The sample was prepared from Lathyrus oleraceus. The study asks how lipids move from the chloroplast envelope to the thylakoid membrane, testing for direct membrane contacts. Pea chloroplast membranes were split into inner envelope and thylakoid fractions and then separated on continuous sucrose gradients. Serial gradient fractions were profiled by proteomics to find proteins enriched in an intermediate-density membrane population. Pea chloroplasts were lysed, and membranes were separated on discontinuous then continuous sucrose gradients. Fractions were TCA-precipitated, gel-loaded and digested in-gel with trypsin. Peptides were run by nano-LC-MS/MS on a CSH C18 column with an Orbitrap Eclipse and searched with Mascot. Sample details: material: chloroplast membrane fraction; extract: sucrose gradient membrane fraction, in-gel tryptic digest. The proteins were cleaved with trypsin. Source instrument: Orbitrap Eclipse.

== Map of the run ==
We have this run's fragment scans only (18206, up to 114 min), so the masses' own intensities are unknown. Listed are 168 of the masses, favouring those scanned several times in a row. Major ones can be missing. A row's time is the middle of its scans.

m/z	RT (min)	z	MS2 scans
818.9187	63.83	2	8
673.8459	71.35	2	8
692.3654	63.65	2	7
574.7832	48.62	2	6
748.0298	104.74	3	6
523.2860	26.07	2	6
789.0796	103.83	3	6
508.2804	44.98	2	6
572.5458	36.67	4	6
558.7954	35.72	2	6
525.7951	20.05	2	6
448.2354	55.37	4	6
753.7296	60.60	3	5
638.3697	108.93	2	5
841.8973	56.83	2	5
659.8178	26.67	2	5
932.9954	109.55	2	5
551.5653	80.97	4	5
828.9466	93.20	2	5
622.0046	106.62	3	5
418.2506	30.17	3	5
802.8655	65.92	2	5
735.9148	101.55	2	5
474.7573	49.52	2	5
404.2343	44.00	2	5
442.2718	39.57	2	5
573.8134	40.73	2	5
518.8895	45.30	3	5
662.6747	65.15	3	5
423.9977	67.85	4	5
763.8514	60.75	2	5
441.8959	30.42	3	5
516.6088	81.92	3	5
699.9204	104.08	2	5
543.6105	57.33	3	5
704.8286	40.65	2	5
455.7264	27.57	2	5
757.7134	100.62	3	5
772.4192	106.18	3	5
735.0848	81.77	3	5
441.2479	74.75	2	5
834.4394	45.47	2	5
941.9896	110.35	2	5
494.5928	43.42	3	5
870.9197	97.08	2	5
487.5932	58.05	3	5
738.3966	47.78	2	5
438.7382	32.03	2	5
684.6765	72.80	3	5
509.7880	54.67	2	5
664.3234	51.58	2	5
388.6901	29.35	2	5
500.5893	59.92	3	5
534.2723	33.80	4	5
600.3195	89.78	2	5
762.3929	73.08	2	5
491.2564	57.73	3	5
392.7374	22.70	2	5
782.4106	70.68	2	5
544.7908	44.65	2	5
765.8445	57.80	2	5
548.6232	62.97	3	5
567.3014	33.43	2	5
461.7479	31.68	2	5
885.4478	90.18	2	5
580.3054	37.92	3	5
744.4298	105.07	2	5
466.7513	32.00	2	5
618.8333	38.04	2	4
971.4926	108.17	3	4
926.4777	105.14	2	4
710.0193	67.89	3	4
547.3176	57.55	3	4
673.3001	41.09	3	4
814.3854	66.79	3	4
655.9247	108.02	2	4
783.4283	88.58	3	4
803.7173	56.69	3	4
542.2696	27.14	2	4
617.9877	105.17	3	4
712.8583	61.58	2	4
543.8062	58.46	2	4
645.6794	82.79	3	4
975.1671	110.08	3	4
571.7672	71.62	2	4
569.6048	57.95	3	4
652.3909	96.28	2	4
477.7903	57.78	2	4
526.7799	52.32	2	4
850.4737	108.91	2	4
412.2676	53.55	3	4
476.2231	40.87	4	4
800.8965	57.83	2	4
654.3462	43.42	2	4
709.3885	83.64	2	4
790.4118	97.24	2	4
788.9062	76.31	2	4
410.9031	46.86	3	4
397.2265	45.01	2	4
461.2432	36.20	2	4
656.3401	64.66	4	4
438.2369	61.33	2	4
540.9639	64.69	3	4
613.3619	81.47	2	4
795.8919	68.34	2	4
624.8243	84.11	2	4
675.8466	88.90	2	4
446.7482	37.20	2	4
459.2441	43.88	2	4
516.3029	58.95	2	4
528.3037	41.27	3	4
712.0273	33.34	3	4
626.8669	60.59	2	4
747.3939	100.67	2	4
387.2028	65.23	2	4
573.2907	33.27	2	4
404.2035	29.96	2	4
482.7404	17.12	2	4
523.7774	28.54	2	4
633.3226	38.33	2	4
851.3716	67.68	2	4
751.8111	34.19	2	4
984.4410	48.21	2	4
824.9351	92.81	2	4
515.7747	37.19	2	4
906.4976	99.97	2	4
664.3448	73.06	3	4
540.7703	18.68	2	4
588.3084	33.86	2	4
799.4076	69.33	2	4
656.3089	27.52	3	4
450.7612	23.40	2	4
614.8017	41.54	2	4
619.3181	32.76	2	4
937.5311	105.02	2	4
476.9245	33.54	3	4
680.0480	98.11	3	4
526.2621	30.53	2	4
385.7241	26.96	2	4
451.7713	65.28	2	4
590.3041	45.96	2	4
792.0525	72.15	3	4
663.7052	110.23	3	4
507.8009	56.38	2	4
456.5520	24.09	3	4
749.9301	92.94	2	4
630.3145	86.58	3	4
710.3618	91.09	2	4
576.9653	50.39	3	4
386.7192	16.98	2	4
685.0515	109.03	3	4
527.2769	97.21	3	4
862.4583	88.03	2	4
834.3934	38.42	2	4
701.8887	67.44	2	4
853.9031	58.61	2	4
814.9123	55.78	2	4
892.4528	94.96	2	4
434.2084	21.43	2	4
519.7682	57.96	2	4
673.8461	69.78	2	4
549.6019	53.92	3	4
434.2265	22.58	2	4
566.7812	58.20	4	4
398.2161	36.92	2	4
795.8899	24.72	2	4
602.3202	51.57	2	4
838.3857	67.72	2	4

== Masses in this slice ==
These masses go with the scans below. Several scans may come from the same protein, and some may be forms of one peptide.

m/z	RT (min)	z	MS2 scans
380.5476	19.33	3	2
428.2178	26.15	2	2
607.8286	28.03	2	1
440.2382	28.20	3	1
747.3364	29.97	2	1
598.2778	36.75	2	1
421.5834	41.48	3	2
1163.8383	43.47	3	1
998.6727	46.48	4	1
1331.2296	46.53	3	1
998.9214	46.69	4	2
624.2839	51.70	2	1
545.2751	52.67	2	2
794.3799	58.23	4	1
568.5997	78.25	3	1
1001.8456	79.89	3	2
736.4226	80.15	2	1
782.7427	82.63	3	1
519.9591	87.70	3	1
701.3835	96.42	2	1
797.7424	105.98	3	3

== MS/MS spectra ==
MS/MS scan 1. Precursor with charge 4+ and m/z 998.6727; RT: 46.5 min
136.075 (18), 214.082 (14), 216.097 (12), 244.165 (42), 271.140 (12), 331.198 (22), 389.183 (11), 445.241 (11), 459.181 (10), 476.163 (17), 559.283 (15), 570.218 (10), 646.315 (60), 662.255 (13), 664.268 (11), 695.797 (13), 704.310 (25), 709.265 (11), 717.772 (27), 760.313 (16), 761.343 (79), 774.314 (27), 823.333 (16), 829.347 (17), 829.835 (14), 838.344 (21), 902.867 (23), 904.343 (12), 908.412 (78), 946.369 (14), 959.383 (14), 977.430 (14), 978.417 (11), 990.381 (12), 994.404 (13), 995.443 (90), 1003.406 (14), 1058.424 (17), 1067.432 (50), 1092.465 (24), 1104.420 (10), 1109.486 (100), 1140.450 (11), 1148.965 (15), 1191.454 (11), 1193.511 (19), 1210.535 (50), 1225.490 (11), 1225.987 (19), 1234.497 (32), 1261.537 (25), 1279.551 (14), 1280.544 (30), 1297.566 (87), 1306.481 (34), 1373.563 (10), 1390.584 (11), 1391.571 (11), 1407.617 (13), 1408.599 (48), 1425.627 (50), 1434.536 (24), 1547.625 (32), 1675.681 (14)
Peak assignments:
244.165: y2
331.198: y3
445.241: y4
559.283: y5
646.315: y6
761.343: y7
908.412: y8
995.443: y9
1109.486: y10
1210.535: y11
1297.566: y12
1425.627: y13
476.163: b5
990.381: b10
1104.420: b11
1191.454: b12
1306.481: b13
1434.536: b14
717.772: b14^2
1547.625: b15
774.314: b15^2
1675.681: b16
838.344: b16^2
902.867: b17^2
1003.406: b19^2
1067.432: b20^2
1148.965: b21^2
1234.497: b23^2
1391.571: b26^2
271.140: y5-18^2
977.430: y9-18
978.417: y9-17
1092.465: y10-17
1193.511: y11-17
1280.544: y12-17
1407.617: y13-18
1408.599: y13-17
704.310: y13-18^2
214.082: b3-18
709.265: b14-17^2
829.347: b16-18^2
829.835: b16-17^2
1058.424: b20-18^2
1140.450: b21-17^2
1225.490: b23-18^2
1225.987: b23-17^2
216.097: internal-QS
459.181: internal-QESN
136.075: imm Y
Candidates, best first:
- SSGEDGGEDRNSDQLQESNQYNGVQSTNSFDSNNSPK - 99%
From: Rho termination factor-like N-terminal domain-containing protein (KIW84_061499, A0A9D5A4I8)

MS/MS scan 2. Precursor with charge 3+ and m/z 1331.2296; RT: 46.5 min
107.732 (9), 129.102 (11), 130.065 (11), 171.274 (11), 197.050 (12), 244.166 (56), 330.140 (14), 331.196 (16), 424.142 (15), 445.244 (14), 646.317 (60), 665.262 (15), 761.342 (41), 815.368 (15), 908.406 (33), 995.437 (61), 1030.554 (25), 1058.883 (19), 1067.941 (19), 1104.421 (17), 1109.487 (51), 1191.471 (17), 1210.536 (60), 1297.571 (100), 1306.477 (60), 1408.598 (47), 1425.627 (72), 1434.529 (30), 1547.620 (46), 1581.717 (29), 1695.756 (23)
The same neutral mass as scan 1, in a different charge state and at about the same time. Recurring here: that scan's y6, y7, y8, y9, y10, y11, y12 and y13.
Peak assignments:
244.166: y2
331.196: y3
445.244: y4
646.317: y6
761.342: y7
908.406: y8
995.437: y9
1109.487: y10
1210.536: y11
1297.571: y12
1425.627: y13
1581.717: y15
1695.756: y16
1104.421: b11
1306.477: b13
1434.529: b14
1547.620: b15
129.102: y1-18
1408.598: y13-17
330.140: internal-SNQ
Candidates, best first:
- SSGEDGGEDRNSDQLQESNQYNGVQSTNSFDSNNSPK - 99%
From: Rho termination factor-like N-terminal domain-containing protein (KIW84_061499, A0A9D5A4I8)

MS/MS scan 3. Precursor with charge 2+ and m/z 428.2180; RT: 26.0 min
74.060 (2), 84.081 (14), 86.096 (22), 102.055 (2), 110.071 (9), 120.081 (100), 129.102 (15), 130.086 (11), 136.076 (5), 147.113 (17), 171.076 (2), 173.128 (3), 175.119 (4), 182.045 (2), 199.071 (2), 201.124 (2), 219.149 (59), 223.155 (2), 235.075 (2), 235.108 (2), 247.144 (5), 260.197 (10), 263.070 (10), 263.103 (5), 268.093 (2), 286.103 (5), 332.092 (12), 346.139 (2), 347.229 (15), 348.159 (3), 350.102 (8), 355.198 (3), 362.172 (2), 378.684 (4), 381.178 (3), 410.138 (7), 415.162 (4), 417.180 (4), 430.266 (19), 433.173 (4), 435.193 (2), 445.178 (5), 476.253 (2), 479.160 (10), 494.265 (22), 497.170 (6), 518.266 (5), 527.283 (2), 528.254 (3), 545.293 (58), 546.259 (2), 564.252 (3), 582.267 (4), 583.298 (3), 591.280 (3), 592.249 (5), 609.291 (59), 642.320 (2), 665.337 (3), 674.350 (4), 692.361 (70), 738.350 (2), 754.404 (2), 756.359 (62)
Peak assignments:
147.113: y1
260.197: y2
347.229: y3
494.265: y4
609.291: y5
756.359: y6
378.684: y6^2
247.144: b2
362.172: b3
129.102: y1-18
130.086: y1-17
430.266: y4-64
476.253: y4-18
545.293: y5-64
591.280: y5-18
692.361: y6-64
738.350: y6-18
219.149: a2
173.128: internal-SI-28
201.124: internal-SI
235.075: internal-M(+15.99)S
235.108: internal-FD-28
263.070: internal-DM(+15.99)
263.103: internal-FD
332.092: internal-DM(+15.99)S-18
348.159: internal-M(+15.99)SI
350.102: internal-DM(+15.99)S
410.138: internal-FDM(+15.99)
497.170: internal-FDM(+15.99)S
84.081: imm K-17
86.096: imm L/I
120.081: imm F
Candidates, best first:
- VFDM(+15.99)SIK - 99%
From: ATP synthase subunit O, mitochondrial (KIW84_055786, A0A9D5AKD5)

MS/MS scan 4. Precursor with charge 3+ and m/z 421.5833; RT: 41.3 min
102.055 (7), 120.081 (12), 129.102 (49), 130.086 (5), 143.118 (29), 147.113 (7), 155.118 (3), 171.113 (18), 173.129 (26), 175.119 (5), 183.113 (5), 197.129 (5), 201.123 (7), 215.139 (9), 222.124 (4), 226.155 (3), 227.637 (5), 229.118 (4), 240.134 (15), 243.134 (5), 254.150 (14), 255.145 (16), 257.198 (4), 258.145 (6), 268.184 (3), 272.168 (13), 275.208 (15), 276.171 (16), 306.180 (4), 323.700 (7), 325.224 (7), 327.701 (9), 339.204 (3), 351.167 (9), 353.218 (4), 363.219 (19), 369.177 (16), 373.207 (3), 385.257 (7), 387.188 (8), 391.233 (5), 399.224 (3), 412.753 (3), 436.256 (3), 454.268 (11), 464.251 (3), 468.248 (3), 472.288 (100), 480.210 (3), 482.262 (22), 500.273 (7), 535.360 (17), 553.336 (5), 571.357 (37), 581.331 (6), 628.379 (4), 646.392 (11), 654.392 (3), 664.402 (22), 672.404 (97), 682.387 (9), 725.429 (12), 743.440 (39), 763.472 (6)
Peak assignments:
147.113: y1
275.208: y2
535.360: y4
268.184: y4^2
664.402: y5
763.472: y6
258.145: b2
387.188: b3
500.273: b4
129.102: y1-18
130.086: y1-17
257.198: y2-18
646.392: y5-18
323.700: y5-18^2
240.134: b2-18
369.177: b3-18
482.262: b4-18
581.331: b5-18
102.055: a1
120.081: imm F
Candidates, best first:
- EKEIVELFKK - 99%
From: Rho termination factor-like N-terminal domain-containing protein (KIW84_061499, A0A9D5A4I8)
Further peaks fit a co-eluting peptide: VATVSLPR (2+, m/z 421.76): b2 171.113, y1 175.119, y3 385.257, y4 472.288, y5 571.357, y6 672.404, y7 743.440

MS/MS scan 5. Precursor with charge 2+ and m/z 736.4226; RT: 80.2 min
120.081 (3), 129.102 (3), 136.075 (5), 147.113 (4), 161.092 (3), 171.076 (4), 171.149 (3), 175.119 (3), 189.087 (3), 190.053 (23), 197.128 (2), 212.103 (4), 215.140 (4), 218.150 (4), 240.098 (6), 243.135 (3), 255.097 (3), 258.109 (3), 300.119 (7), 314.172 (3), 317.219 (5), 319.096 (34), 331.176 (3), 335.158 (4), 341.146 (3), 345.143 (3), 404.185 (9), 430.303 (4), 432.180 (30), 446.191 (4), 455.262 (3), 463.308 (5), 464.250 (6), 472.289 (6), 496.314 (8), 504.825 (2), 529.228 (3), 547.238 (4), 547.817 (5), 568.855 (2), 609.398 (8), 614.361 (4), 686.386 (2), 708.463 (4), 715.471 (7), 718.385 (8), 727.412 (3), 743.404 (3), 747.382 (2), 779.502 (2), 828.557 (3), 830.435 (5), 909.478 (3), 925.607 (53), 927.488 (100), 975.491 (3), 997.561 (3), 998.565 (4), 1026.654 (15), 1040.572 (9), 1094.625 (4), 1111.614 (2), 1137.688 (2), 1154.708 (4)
Peak assignments:
147.113: y1
218.150: y2
317.219: y3
430.303: y4
715.471: y7
828.557: y8
925.607: y9
463.308: y9^2
1026.654: y10
1154.708: y11
189.087: b2
446.191: b4
547.238: b5
129.102: y1-18
504.825: y10-18^2
1137.688: y11-17
568.855: y11-18^2
171.076: b2-18
300.119: b3-18
529.228: b5-18
161.092: a2
727.412: p-18^2
345.143: internal-SEQ
496.314: internal-PLTAL
609.398: internal-PLTALI
Candidates, best first:
- TSEQTPLTALIVAK - 99%
From: aldehyde dehydrogenase (NAD(+)) (KIW84_041810, A0A9D4XAY2)

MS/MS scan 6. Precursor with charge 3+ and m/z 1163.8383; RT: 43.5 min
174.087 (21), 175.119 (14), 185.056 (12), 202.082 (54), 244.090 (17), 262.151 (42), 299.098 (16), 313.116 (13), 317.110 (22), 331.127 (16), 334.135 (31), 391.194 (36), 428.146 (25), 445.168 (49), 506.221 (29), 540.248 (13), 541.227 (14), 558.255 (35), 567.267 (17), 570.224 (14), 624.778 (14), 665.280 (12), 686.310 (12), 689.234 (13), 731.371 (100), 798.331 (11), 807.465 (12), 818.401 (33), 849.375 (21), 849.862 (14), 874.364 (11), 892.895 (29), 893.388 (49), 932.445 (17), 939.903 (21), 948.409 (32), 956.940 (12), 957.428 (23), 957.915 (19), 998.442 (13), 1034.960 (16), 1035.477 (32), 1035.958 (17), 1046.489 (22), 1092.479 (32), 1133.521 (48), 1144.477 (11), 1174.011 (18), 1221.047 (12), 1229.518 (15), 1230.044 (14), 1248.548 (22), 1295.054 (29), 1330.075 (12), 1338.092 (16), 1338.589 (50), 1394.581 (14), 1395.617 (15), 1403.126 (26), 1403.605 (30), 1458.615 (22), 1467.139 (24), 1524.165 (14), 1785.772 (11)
Peak assignments:
175.119: y1
262.151: y2
391.194: y3
506.221: y4
731.371: y6
818.401: y7
932.445: y8
1046.489: y9
1133.521: y10
567.267: y10^2
1248.548: y11
624.778: y11^2
1395.617: y12
849.375: y15^2
892.895: y16^2
1034.960: y19^2
1338.092: y24^2
202.082: b2
317.110: b3
445.168: b4
558.255: b5
686.310: b6
1144.477: b10
948.409: y17-17^2
185.056: b2-17
299.098: b3-18
428.146: b4-17
540.248: b5-18
541.227: b5-17
798.331: b7-17
174.087: a2
313.116: internal-SDQ-18
331.127: internal-SDQ
893.388: y16^2 iso1
Candidates, best first:
- NSDQLQESNQYNGVQSTNSFDSNNSPKDESR - 99%
From: Rho termination factor-like N-terminal domain-containing protein (KIW84_061499, A0A9D5A4I8)

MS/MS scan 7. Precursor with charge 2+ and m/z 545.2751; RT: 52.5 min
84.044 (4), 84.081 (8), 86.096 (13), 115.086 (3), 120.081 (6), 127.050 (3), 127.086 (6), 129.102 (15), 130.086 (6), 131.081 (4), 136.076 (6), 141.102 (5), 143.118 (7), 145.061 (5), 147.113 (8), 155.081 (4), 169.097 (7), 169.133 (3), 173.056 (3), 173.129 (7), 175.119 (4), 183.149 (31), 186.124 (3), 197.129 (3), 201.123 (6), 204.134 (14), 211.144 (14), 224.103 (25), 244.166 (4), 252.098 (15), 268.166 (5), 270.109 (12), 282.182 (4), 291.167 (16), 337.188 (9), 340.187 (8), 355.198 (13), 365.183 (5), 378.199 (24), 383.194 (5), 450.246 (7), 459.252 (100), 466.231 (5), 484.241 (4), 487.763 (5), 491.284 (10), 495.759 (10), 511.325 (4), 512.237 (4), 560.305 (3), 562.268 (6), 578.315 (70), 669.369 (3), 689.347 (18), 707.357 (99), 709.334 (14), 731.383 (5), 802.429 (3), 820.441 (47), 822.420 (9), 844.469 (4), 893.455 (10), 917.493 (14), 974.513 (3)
Peak assignments:
147.113: y1
204.134: y2
291.167: y3
378.199: y4
491.284: y5
578.315: y6
707.357: y7
820.441: y8
917.493: y9
459.252: y9^2
974.513: y10
487.763: y10^2
173.056: b2
270.109: b3
383.194: b4
512.237: b5
129.102: y1-18
130.086: y1-17
186.124: y2-18
560.305: y6-18
689.347: y7-18
802.429: y8-18
450.246: y9-18^2
252.098: b3-18
365.183: b4-18
145.061: a2
355.198: a4
484.241: a5
127.086: internal-GP-28
155.081: internal-GP
173.129: internal-SL-28
183.149: internal-PL-28
201.123: internal-SL
211.144: internal-PL
268.166: internal-GPL
340.187: internal-PLE
84.044: imm E-18
84.081: imm K-17
86.096: imm L/I
Candidates, best first:
- N(+0.98)GPLESLSSGK - 99%
From: Rho termination factor-like N-terminal domain-containing protein (KIW84_061499, A0A9D5A4I8)

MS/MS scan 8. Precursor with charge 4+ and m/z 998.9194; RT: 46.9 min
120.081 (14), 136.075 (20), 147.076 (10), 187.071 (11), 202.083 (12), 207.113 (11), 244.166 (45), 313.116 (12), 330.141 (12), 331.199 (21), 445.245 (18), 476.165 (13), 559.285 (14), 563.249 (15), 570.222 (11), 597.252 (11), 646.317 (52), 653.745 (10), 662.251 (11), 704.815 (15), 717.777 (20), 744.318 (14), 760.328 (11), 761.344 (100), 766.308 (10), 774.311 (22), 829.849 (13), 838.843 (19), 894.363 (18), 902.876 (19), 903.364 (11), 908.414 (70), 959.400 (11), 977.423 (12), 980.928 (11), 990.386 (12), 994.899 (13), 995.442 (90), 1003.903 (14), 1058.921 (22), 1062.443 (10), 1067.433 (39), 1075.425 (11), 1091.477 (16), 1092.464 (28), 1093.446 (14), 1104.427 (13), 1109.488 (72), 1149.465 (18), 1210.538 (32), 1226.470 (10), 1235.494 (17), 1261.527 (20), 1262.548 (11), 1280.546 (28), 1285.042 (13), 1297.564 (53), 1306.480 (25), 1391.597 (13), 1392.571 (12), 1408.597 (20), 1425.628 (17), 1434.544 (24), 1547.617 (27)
Compared with scan 2, this peptide measures about 0.98 Da heavier. The peaks in common include scan 2's y6, y7, y8, y9, y10, y11, y12 and y13.
Peak assignments:
244.166: y2
331.199: y3
445.245: y4
559.285: y5
646.317: y6
761.344: y7
908.414: y8
995.442: y9
1109.488: y10
1210.538: y11
1297.564: y12
1425.628: y13
476.165: b5
990.386: b10
1104.427: b11
1306.480: b13
653.745: b13^2
1434.544: b14
717.777: b14^2
1547.617: b15
774.311: b15^2
902.876: b17^2
1067.433: b20^2
744.318: y7-17
1091.477: y10-18
1092.464: y10-17
597.252: y11-17^2
1280.546: y12-17
1408.597: y13-17
894.363: b17-17^2
994.899: b19-17^2
1058.921: b20-17^2
1226.470: b23-17^2
147.076: a2
187.071: internal-GE
202.083: internal-NS
330.141: internal-SNQ
120.081: imm F
136.075: imm Y
Candidates, best first:
- SSGEDGGEDRNSDQLQESNQYN(+0.98)GVQSTNSFDSNNSPK - 75%
- SSGEDGGEDRNSDQLQ(+0.98)ESNQYNGVQSTNSFDSNNSPK - 15%
- SSGEDGGEDRNSDQLQESN(+0.98)QYNGVQSTNSFDSNNSPK - 5%
From: Rho termination factor-like N-terminal domain-containing protein (KIW84_061499, A0A9D5A4I8)

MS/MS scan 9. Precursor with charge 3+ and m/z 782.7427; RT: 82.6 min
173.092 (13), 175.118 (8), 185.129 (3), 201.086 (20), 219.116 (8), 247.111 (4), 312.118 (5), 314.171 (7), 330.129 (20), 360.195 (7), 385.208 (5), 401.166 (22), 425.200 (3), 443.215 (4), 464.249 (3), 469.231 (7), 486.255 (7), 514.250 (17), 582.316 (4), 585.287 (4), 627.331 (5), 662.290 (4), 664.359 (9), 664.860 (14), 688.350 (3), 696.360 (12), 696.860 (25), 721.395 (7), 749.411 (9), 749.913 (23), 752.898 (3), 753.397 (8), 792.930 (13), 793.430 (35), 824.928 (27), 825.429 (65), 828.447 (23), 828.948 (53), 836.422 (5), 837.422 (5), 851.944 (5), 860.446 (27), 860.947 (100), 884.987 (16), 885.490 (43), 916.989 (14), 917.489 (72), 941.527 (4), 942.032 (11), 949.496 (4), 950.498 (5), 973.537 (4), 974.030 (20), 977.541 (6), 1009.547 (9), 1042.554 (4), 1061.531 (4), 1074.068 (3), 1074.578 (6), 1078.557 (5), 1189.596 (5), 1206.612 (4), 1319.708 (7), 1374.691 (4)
Peak assignments:
175.118: y1
662.290: y6
696.360: y12^2
752.898: y13^2
824.928: y15^2
860.446: y16^2
916.989: y17^2
973.537: y18^2
201.086: b2
330.129: b3
401.166: b4
514.250: b5
627.331: b6
1374.691: y12-17
664.359: y12-64^2
792.930: y15-64^2
828.447: y16-64^2
851.944: y16-17^2
884.987: y17-64^2
941.527: y18-64^2
312.118: b3-18
173.092: a2
486.255: a5
314.171: internal-EAL
443.215: internal-EEAL
664.860: y12-64^2 iso1
Candidates, best first:
- AEEALLASGIPYTIVRPGGM(+15.99)ER - 90%
From: Protein TIC 62, chloroplastic (TIC62, Q8SKU2)

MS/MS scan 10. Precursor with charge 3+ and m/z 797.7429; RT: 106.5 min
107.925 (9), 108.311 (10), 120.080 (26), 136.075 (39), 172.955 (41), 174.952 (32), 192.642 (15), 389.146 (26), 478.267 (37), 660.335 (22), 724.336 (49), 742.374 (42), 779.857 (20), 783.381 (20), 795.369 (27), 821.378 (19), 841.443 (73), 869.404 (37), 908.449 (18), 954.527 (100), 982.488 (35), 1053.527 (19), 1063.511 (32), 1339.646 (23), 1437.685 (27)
Peak assignments:
478.267: y4
869.404: y7
982.488: y8
1053.527: y9
1437.685: y13
742.374: b6
841.443: b7
954.527: b8
120.080: imm F
Candidates, best first:
- RDEDLLVLPTDAALFEDPSFK - 90%
From: L-ascorbate peroxidase (KIW84_052616, A0A9D4WQH1)

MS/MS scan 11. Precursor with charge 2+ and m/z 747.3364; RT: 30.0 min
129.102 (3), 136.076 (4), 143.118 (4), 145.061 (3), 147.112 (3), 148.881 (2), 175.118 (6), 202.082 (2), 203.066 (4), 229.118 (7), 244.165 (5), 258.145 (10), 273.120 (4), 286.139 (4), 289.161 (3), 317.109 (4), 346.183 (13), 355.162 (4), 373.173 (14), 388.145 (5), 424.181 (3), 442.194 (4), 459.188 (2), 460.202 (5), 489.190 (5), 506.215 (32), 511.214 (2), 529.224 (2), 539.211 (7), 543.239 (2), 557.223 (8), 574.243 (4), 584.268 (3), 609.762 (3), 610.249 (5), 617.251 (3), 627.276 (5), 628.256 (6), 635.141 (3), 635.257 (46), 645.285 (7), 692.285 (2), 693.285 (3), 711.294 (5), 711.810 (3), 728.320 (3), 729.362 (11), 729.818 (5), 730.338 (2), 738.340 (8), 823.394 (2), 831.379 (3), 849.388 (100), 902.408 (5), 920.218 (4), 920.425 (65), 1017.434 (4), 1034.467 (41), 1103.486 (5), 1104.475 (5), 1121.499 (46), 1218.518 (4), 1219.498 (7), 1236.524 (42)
Peak assignments:
175.118: y1
289.161: y3
346.183: y4
506.215: y5
635.257: y6
849.388: y8
920.425: y9
1034.467: y10
1121.499: y11
1236.524: y12
145.061: b2
258.145: b3
373.173: b4
460.202: b5
574.243: b6
645.285: b7
489.190: y5-17
617.251: y6-18
831.379: y8-18
902.408: y9-18
1017.434: y10-17
1103.486: y11-18
1104.475: y11-17
1218.518: y12-18
1219.498: y12-17
609.762: y12-18^2
610.249: y12-17^2
355.162: b4-18
442.194: b5-18
557.223: b6-17
627.276: b7-18
628.256: b7-17
728.320: b8-18
202.082: internal-SN
203.066: internal-DS
229.118: internal-ID
273.120: internal-SNA
286.139: internal-GID
317.109: internal-DSN
388.145: internal-DSNA
Candidates, best first:
- SGIDSNATLEC(+57.02)GGGR - 99%
From: aldehyde dehydrogenase (NAD(+)) (KIW84_041810, A0A9D4XAY2)

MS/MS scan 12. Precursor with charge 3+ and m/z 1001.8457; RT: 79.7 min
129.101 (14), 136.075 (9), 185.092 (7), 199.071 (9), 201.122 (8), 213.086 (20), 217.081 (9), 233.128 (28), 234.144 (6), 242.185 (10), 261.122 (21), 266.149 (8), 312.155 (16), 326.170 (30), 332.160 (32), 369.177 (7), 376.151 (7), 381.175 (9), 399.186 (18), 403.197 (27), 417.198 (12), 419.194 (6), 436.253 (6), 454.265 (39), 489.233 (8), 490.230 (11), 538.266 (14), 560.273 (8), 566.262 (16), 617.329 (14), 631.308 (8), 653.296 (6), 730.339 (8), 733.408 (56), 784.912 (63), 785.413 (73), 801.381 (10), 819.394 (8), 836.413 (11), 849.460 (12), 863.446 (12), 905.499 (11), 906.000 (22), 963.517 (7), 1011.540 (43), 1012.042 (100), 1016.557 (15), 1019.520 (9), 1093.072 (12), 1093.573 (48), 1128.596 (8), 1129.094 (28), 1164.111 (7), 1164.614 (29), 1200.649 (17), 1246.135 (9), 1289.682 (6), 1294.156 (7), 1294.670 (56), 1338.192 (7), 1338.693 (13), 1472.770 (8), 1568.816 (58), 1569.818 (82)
Peak assignments:
234.144: y2
733.408: y7
1016.557: y10
1200.649: y12
1568.816: y16
784.912: y16^2
905.499: y18^2
1011.540: y20^2
1093.072: y21^2
1128.596: y22^2
1164.111: y23^2
1294.156: y25^2
217.081: b2
417.198: b4
819.394: b8
129.101: y1-18
199.071: b2-18
312.155: b3-18
399.186: b4-18
730.339: b7-18
801.381: b8-18
326.170: internal-PDL
332.160: internal-PYA
369.177: internal-PPSS
376.151: internal-YPD
403.197: internal-PYAA
419.194: internal-SPYA
454.265: internal-PDLK
489.233: internal-YPDL
566.262: internal-PYAAY
136.075: imm Y
785.413: y16^2 iso1
906.000: y18^2 iso1
1012.042: y20^2 iso1
1569.818: y16 iso1
Candidates, best first:
- ESLSPYAAYPDLKPPSSPSPSVPTTSLSK - 90%
From: Protein TIC 62, chloroplastic (TIC62, Q8SKU2)

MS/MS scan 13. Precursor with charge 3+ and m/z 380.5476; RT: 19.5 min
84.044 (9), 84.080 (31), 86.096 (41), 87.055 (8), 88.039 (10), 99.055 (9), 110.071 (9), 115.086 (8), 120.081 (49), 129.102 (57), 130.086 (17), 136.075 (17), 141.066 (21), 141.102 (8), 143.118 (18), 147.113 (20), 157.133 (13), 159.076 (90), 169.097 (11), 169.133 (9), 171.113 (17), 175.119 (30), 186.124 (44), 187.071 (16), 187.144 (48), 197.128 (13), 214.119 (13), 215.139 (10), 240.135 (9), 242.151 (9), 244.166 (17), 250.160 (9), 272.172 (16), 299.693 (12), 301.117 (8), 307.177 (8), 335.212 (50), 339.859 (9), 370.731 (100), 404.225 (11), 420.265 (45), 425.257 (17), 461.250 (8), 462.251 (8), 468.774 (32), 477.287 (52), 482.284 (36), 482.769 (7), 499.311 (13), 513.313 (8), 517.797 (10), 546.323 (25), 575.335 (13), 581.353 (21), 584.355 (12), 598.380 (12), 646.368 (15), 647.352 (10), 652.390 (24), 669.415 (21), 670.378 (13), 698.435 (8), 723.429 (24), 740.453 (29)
Peak assignments:
175.119: y1
272.172: y2
499.311: y4
250.160: y4^2
598.380: y5
299.693: y5^2
669.415: y6
335.212: y6^2
740.453: y7
370.731: y7^2
420.265: y8^2
477.287: y9^2
187.071: b2
301.117: b3
482.284: y4-17
581.353: y5-17
652.390: y6-17
723.429: y7-17
468.774: y9-17^2
88.039: a1
159.076: a2
143.118: internal-VA-28
171.113: internal-VA
186.124: internal-NV-28
214.119: internal-NV
242.151: internal-VAA
87.055: imm N
Candidates, best first:
- DANVAAVARPR - 99%
From: Rho termination factor-like N-terminal domain-containing protein (KIW84_061499, A0A9D5A4I8)

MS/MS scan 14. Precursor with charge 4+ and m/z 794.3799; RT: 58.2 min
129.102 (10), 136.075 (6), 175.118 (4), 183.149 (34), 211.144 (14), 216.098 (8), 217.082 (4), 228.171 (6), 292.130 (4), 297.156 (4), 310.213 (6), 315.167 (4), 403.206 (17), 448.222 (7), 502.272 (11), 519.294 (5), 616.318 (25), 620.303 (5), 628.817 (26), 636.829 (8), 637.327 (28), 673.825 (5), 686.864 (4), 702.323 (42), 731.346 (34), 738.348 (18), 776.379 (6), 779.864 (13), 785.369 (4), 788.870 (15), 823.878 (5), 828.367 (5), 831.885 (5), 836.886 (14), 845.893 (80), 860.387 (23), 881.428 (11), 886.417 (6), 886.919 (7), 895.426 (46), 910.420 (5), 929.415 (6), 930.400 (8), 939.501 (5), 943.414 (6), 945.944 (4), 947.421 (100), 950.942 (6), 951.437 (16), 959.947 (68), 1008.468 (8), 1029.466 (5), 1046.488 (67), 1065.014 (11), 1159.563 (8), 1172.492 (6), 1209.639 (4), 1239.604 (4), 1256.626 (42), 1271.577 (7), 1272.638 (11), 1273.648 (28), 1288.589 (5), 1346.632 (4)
Peak assignments:
175.118: y1
403.206: y3
502.272: y4
616.318: y5
731.346: y6
860.387: y7
947.421: y8
1046.488: y9
1159.563: y10
1256.626: y11
628.817: y11^2
228.171: b2
519.294: b4
939.501: b8
1346.632: b11
673.825: b11^2
738.348: b12^2
788.870: b13^2
845.893: b14^2
895.426: b15^2
959.947: b16^2
1008.468: b17^2
1065.014: b18^2
929.415: y8-18
930.400: y8-17
1029.466: y9-17
1239.604: y11-17
620.303: y11-17^2
211.144: b2-17
779.864: b13-18^2
836.886: b14-18^2
886.417: b15-18^2
886.919: b15-17^2
950.942: b16-18^2
951.437: b16-17^2
1271.577: b22-17^2
216.098: internal-TN
217.082: internal-SE
292.130: internal-YQ
297.156: internal-TNV-18
310.213: internal-PIV
315.167: internal-TNV
136.075: imm Y
Candidates, best first:
- VKYQPVSHYEDETNVEPIVSEDNVNNR - 99%
From: Rho termination factor-like N-terminal domain-containing protein (KIW84_061499, A0A9D5A4I8)

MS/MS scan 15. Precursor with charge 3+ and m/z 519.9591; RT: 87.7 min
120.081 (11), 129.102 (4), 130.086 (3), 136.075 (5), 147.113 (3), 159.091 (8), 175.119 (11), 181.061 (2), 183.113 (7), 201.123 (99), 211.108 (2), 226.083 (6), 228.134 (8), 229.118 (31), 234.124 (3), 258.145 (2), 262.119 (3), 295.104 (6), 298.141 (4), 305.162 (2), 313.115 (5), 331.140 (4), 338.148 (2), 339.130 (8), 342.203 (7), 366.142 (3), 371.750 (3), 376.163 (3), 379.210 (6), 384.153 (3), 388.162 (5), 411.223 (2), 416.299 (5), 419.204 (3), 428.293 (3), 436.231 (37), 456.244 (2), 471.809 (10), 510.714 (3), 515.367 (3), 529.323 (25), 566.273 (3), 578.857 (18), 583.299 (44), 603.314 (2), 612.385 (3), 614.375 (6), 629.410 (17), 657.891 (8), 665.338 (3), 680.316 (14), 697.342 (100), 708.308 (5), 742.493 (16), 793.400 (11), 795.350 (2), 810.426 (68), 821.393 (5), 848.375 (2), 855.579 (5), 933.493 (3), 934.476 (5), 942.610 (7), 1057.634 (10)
Peak assignments:
175.119: y1
416.299: y3
515.367: y4
629.410: y5
742.493: y6
371.750: y6^2
855.579: y7
428.293: y7^2
942.610: y8
471.809: y8^2
1057.634: y9
529.323: y9^2
578.857: y10^2
614.375: y11^2
657.891: y12^2
612.385: y5-17
226.083: b2-18
313.115: b3-18
384.153: b4-18
258.145: internal-SAV
Candidates, best first:
- ENSAVDSLLNVLKR - 99%
From: Rho termination factor-like N-terminal domain-containing protein (KIW84_061499, A0A9D5A4I8)

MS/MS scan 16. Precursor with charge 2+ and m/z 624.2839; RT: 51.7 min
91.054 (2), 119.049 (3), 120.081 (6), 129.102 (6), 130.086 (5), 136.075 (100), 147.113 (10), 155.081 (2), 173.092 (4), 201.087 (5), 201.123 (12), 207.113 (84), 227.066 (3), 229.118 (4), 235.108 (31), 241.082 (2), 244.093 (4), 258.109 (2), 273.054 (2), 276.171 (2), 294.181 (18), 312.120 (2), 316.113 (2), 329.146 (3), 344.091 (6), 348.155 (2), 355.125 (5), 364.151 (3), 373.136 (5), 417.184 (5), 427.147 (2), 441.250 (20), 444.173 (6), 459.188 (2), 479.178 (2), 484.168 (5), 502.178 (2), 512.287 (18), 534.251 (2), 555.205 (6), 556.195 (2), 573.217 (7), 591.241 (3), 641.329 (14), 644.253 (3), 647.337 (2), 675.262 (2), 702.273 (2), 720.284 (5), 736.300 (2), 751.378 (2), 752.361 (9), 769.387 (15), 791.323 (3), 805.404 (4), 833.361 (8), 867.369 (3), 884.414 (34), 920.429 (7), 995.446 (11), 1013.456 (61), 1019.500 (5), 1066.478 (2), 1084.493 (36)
Peak assignments:
147.113: y1
294.181: y2
441.250: y3
512.287: y4
641.329: y5
769.387: y6
884.414: y7
1013.456: y8
1084.493: y9
235.108: b2
364.151: b3
479.178: b4
129.102: y1-18
130.086: y1-17
276.171: y2-18
751.378: y6-18
752.361: y6-17
995.446: y8-18
1066.478: y9-18
207.113: a2
173.092: internal-AE-28
201.087: internal-AE
244.093: internal-DQ
258.109: internal-QE
316.113: internal-AED
329.146: internal-QEA
348.155: internal-EAF
355.125: internal-EDQ-18
373.136: internal-EDQ
444.173: internal-AEDQ
502.178: internal-EDQE
120.081: imm F
136.075: imm Y
Candidates, best first:
- YAEDQEAFFK - 99%
From: L-ascorbate peroxidase (KIW84_052616, A0A9D4WQH1)

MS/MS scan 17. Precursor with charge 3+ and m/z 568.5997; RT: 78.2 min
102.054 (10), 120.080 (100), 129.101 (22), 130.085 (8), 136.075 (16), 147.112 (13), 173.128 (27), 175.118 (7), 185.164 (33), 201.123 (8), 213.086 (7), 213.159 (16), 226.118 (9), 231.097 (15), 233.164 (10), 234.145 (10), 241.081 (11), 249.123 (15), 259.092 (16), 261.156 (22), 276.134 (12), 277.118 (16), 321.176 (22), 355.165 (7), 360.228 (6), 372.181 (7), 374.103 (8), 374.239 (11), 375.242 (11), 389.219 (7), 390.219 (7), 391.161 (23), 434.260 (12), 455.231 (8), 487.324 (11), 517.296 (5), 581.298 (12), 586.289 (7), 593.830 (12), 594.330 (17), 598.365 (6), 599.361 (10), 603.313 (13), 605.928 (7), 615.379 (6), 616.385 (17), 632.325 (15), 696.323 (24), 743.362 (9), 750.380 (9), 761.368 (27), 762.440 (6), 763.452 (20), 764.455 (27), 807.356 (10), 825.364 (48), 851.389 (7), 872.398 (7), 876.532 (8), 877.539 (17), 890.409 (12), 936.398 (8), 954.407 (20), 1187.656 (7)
Peak assignments:
147.112: y1
234.145: y2
321.176: y3
434.260: y4
581.298: y5
696.323: y6
825.364: y7
954.407: y8
213.159: b2
360.228: b3
603.313: b5
750.380: b6
129.101: y1-18
130.085: y1-17
517.296: y5-64
632.325: y6-64
761.368: y7-64
807.356: y7-18
890.409: y8-64
936.398: y8-18
586.289: b5-17
185.164: a2
391.161: internal-FEN
102.054: imm E
120.080: imm F
Candidates, best first:
- VLFENFEEDM(+15.99)LSSK - 99%
From: Rho termination factor-like N-terminal domain-containing protein (KIW84_061499, A0A9D5A4I8)

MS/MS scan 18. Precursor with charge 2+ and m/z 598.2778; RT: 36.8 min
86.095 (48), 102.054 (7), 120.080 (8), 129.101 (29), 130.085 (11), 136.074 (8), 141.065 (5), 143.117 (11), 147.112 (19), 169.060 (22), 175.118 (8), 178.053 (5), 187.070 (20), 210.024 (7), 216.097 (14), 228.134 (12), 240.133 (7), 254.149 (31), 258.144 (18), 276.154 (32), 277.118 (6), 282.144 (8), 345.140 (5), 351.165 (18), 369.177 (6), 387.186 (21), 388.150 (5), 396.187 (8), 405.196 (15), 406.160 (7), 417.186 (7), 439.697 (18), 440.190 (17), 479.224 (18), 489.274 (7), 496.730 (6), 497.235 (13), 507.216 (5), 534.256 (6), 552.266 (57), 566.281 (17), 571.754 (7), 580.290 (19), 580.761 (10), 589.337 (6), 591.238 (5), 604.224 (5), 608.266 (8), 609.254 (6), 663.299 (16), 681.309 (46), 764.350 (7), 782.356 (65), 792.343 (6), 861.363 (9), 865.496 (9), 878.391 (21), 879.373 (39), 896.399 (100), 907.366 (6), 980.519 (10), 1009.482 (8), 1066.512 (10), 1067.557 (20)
Peak assignments:
147.112: y1
276.154: y2
405.196: y3
552.266: y4
681.309: y5
782.356: y6
896.399: y7
1009.482: y8
1066.512: y9
187.070: b2
129.101: y1-18
130.085: y1-17
258.144: y2-18
387.186: y3-18
534.256: y4-18
663.299: y5-18
764.350: y6-18
878.391: y7-18
879.373: y7-17
439.697: y7-18^2
440.190: y7-17^2
496.730: y8-17^2
169.060: b2-18
282.144: b3-18
396.187: b4-18
497.235: b5-18
102.054: a1
216.097: internal-NT
228.134: internal-IN
277.118: internal-EF
345.140: internal-NTE
388.150: internal-EFE-18
406.160: internal-EFE
86.095: imm L/I
120.080: imm F
Candidates, best first:
- EGINTEFEEK - 99%
From: Plasma membrane-associated cation-binding protein 1 (KIW84_014233, A0A9D5BM68)

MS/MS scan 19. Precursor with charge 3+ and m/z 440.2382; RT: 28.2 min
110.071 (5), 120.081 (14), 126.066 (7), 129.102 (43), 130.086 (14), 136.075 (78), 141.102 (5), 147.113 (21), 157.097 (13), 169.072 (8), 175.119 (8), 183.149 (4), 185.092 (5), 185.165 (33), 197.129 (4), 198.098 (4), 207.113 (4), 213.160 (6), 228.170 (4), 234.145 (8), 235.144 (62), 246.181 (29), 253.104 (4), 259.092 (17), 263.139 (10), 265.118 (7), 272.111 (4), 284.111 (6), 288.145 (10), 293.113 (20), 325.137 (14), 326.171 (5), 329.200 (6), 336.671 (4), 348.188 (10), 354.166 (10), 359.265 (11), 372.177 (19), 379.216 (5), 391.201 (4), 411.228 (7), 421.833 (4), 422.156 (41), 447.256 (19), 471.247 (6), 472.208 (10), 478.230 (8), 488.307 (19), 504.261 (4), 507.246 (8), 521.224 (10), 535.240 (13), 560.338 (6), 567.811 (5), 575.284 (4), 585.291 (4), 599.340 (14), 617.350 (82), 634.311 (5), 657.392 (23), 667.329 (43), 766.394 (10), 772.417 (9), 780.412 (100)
Peak assignments:
147.113: y1
234.145: y2
348.188: y3
447.256: y4
560.338: y5
657.392: y6
329.200: y6^2
772.417: y7
567.811: y10^2
411.228: y11^3
185.092: b2
129.102: y1-18
130.086: y1-17
157.097: a2
326.171: internal-DPL
478.230: internal-AYKD
575.284: internal-PAYKD
136.075: imm Y
Candidates, best first:
- SPAYKDPLVNSK - 99%
From: Nuclease associated modular domain-containing protein (KIW84_030010, A0A9D4XM27)
Further peaks fit a co-eluting peptide: VYEEIVK (2+, m/z 440.25): y2 246.181, b2 263.139, y3 359.265, y4 488.307, b4 521.224, y5 617.350, b5 634.311, y6 780.412

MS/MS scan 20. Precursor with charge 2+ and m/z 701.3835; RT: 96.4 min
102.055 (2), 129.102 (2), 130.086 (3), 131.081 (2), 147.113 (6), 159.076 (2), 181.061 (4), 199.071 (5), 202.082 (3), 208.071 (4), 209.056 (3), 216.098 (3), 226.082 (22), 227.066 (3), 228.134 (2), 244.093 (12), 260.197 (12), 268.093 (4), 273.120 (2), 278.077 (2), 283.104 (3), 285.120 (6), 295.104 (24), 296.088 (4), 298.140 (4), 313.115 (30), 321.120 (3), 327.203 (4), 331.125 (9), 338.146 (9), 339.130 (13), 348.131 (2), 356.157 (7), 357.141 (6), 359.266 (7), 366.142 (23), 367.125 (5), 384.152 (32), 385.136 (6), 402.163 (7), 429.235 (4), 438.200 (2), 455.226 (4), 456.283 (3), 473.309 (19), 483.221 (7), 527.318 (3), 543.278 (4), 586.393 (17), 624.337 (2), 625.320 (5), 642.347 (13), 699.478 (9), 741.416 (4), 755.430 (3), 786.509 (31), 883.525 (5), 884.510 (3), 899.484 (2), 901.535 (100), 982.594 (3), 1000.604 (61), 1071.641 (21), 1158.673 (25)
Relative to scan 15, this peptide measures about 156.10 Da lighter. Shifted by that mass: that scan's y3 to 260.197 (y2 here), y4 to 359.266 (y3 here), y5 to 473.309 (y4 here), y6 to 586.393 (y5 here), y7 to 699.478 (y6 here).
Peak assignments:
147.113: y1
260.197: y2
359.266: y3
473.309: y4
586.393: y5
699.478: y6
786.509: y7
901.535: y8
1000.604: y9
1071.641: y10
1158.673: y11
244.093: b2
331.125: b3
402.163: b4
129.102: y1-18
130.086: y1-17
456.283: y4-17
883.525: y8-18
884.510: y8-17
982.594: y9-18
527.318: y10-18^2
226.082: b2-18
227.066: b2-17
313.115: b3-18
384.152: b4-18
385.136: b4-17
483.221: b5-18
102.055: a1
216.098: a2
131.081: internal-SA-28
159.076: internal-SA
202.082: internal-NS
228.134: internal-LN
273.120: internal-NSA
327.203: internal-LNV
429.235: internal-DSLL
Candidates, best first:
- ENSAVDSLLNVLK - 99%
From: Rho termination factor-like N-terminal domain-containing protein (KIW84_061499, A0A9D5A4I8)

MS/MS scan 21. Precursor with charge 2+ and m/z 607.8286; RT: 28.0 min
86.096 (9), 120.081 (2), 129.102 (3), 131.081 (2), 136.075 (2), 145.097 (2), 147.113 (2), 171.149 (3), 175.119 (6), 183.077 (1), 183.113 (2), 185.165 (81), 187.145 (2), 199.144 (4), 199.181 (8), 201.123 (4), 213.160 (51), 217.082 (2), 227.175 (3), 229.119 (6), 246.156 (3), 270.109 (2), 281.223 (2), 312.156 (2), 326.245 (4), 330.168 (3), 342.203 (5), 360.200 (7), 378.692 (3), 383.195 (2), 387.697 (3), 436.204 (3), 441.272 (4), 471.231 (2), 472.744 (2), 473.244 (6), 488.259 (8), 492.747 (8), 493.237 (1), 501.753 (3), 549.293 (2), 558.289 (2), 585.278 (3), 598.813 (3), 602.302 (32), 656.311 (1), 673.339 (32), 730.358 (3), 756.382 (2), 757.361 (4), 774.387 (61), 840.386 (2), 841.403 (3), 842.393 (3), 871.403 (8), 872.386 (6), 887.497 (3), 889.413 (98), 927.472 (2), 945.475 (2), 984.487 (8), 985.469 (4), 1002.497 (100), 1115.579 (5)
Peak assignments:
175.119: y1
246.156: y2
360.200: y3
488.259: y4
602.302: y5
673.339: y6
774.387: y7
387.697: y7^2
889.413: y8
1002.497: y9
501.753: y9^2
1115.579: y10
558.289: y10^2
213.160: b2
326.245: b3
441.272: b4
471.231: y4-17
585.278: y5-17
656.311: y6-17
756.382: y7-18
757.361: y7-17
378.692: y7-18^2
871.403: y8-18
872.386: y8-17
436.204: y8-18^2
984.487: y9-18
985.469: y9-17
492.747: y9-18^2
493.237: y9-17^2
549.293: y10-18^2
185.165: a2
199.181: internal-LL-28
201.123: internal-LD-28
217.082: internal-DT
227.175: internal-LL
229.119: internal-LD
312.156: internal-LDT-18
330.168: internal-LDT
342.203: internal-LLD
86.096: imm L/I
Candidates, best first:
- VLLDTANQNAR - 99%
From: P-loop containing nucleoside triphosphate hydrolases superfamily protein (KIW84_022919, A0A9D4YDN3)

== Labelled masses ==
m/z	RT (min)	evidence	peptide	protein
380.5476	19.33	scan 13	DANVAAVARPR	Rho termination factor-like N-terminal domain-containing protein (A0A9D5A4I8)
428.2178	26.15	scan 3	VFDM(+15.99)SIK	ATP synthase subunit O, mitochondrial (A0A9D5AKD5)
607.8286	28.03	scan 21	VLLDTANQNAR	P-loop containing nucleoside triphosphate hydrolases superfamily protein (A0A9D4YDN3)
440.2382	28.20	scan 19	SPAYKDPLVNSK	Nuclease associated modular domain-containing protein (A0A9D4XM27)
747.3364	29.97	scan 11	SGIDSNATLEC(+57.02)GGGR	aldehyde dehydrogenase (NAD(+)) (A0A9D4XAY2)
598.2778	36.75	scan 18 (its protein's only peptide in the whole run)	EGINTEFEEK	Plasma membrane-associated cation-binding protein 1 (A0A9D5BM68) (rests on one peptide)
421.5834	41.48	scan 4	EKEIVELFKK	Rho termination factor-like N-terminal domain-containing protein (A0A9D5A4I8)
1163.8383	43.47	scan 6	NSDQLQESNQYNGVQSTNSFDSNNSPKDESR	Rho termination factor-like N-terminal domain-containing protein (A0A9D5A4I8)
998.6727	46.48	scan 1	SSGEDGGEDRNSDQLQESNQYNGVQSTNSFDSNNSPK	Rho termination factor-like N-terminal domain-containing protein (A0A9D5A4I8)
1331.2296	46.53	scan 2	SSGEDGGEDRNSDQLQESNQYNGVQSTNSFDSNNSPK	Rho termination factor-like N-terminal domain-containing protein (A0A9D5A4I8)
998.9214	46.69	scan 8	SSGEDGGEDRNSDQLQESNQYN(+0.98)GVQSTNSFDSNNSPK (site uncertain)	Rho termination factor-like N-terminal domain-containing protein (A0A9D5A4I8)
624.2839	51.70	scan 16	YAEDQEAFFK	L-ascorbate peroxidase (A0A9D4WQH1)
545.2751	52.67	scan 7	N(+0.98)GPLESLSSGK	Rho termination factor-like N-terminal domain-containing protein (A0A9D5A4I8)
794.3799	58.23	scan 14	VKYQPVSHYEDETNVEPIVSEDNVNNR	Rho termination factor-like N-terminal domain-containing protein (A0A9D5A4I8)
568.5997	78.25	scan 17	VLFENFEEDM(+15.99)LSSK	Rho termination factor-like N-terminal domain-containing protein (A0A9D5A4I8)
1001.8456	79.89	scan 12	ESLSPYAAYPDLKPPSSPSPSVPTTSLSK	TIC62
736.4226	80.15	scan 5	TSEQTPLTALIVAK	aldehyde dehydrogenase (NAD(+)) (A0A9D4XAY2)
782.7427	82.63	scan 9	AEEALLASGIPYTIVRPGGM(+15.99)ER	TIC62
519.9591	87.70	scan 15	ENSAVDSLLNVLKR	Rho termination factor-like N-terminal domain-containing protein (A0A9D5A4I8)
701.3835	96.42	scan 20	ENSAVDSLLNVLK	Rho termination factor-like N-terminal domain-containing protein (A0A9D5A4I8)
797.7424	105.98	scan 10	RDEDLLVLPTDAALFEDPSFK	L-ascorbate peroxidase (A0A9D4WQH1)

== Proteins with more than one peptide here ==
- Scans 1, 2, 4, 6, 7, 8, 13, 14, 15, 17 and 20: 9 peptides of Rho termination factor-like N-terminal domain-containing protein (KIW84_061499, A0A9D5A4I8). These scans cover residues 95-119, 130-139, 166-179, 188-239 and 251-277 of its 374 residues.
- Scans 5 and 11: 2 peptides of aldehyde dehydrogenase (NAD(+)) (KIW84_041810, A0A9D4XAY2). These scans cover residues 236-249 and 402-416 of its 544 residues.
- Scans 9 and 12: 2 peptides of Protein TIC 62, chloroplastic (TIC62, Q8SKU2). These scans cover residues 244-265 and 449-477 of its 534 residues.
- Scans 10 and 16: 2 peptides of L-ascorbate peroxidase (KIW84_052616, A0A9D4WQH1). These scans cover residues 313-333 and 339-348 of its 442 residues.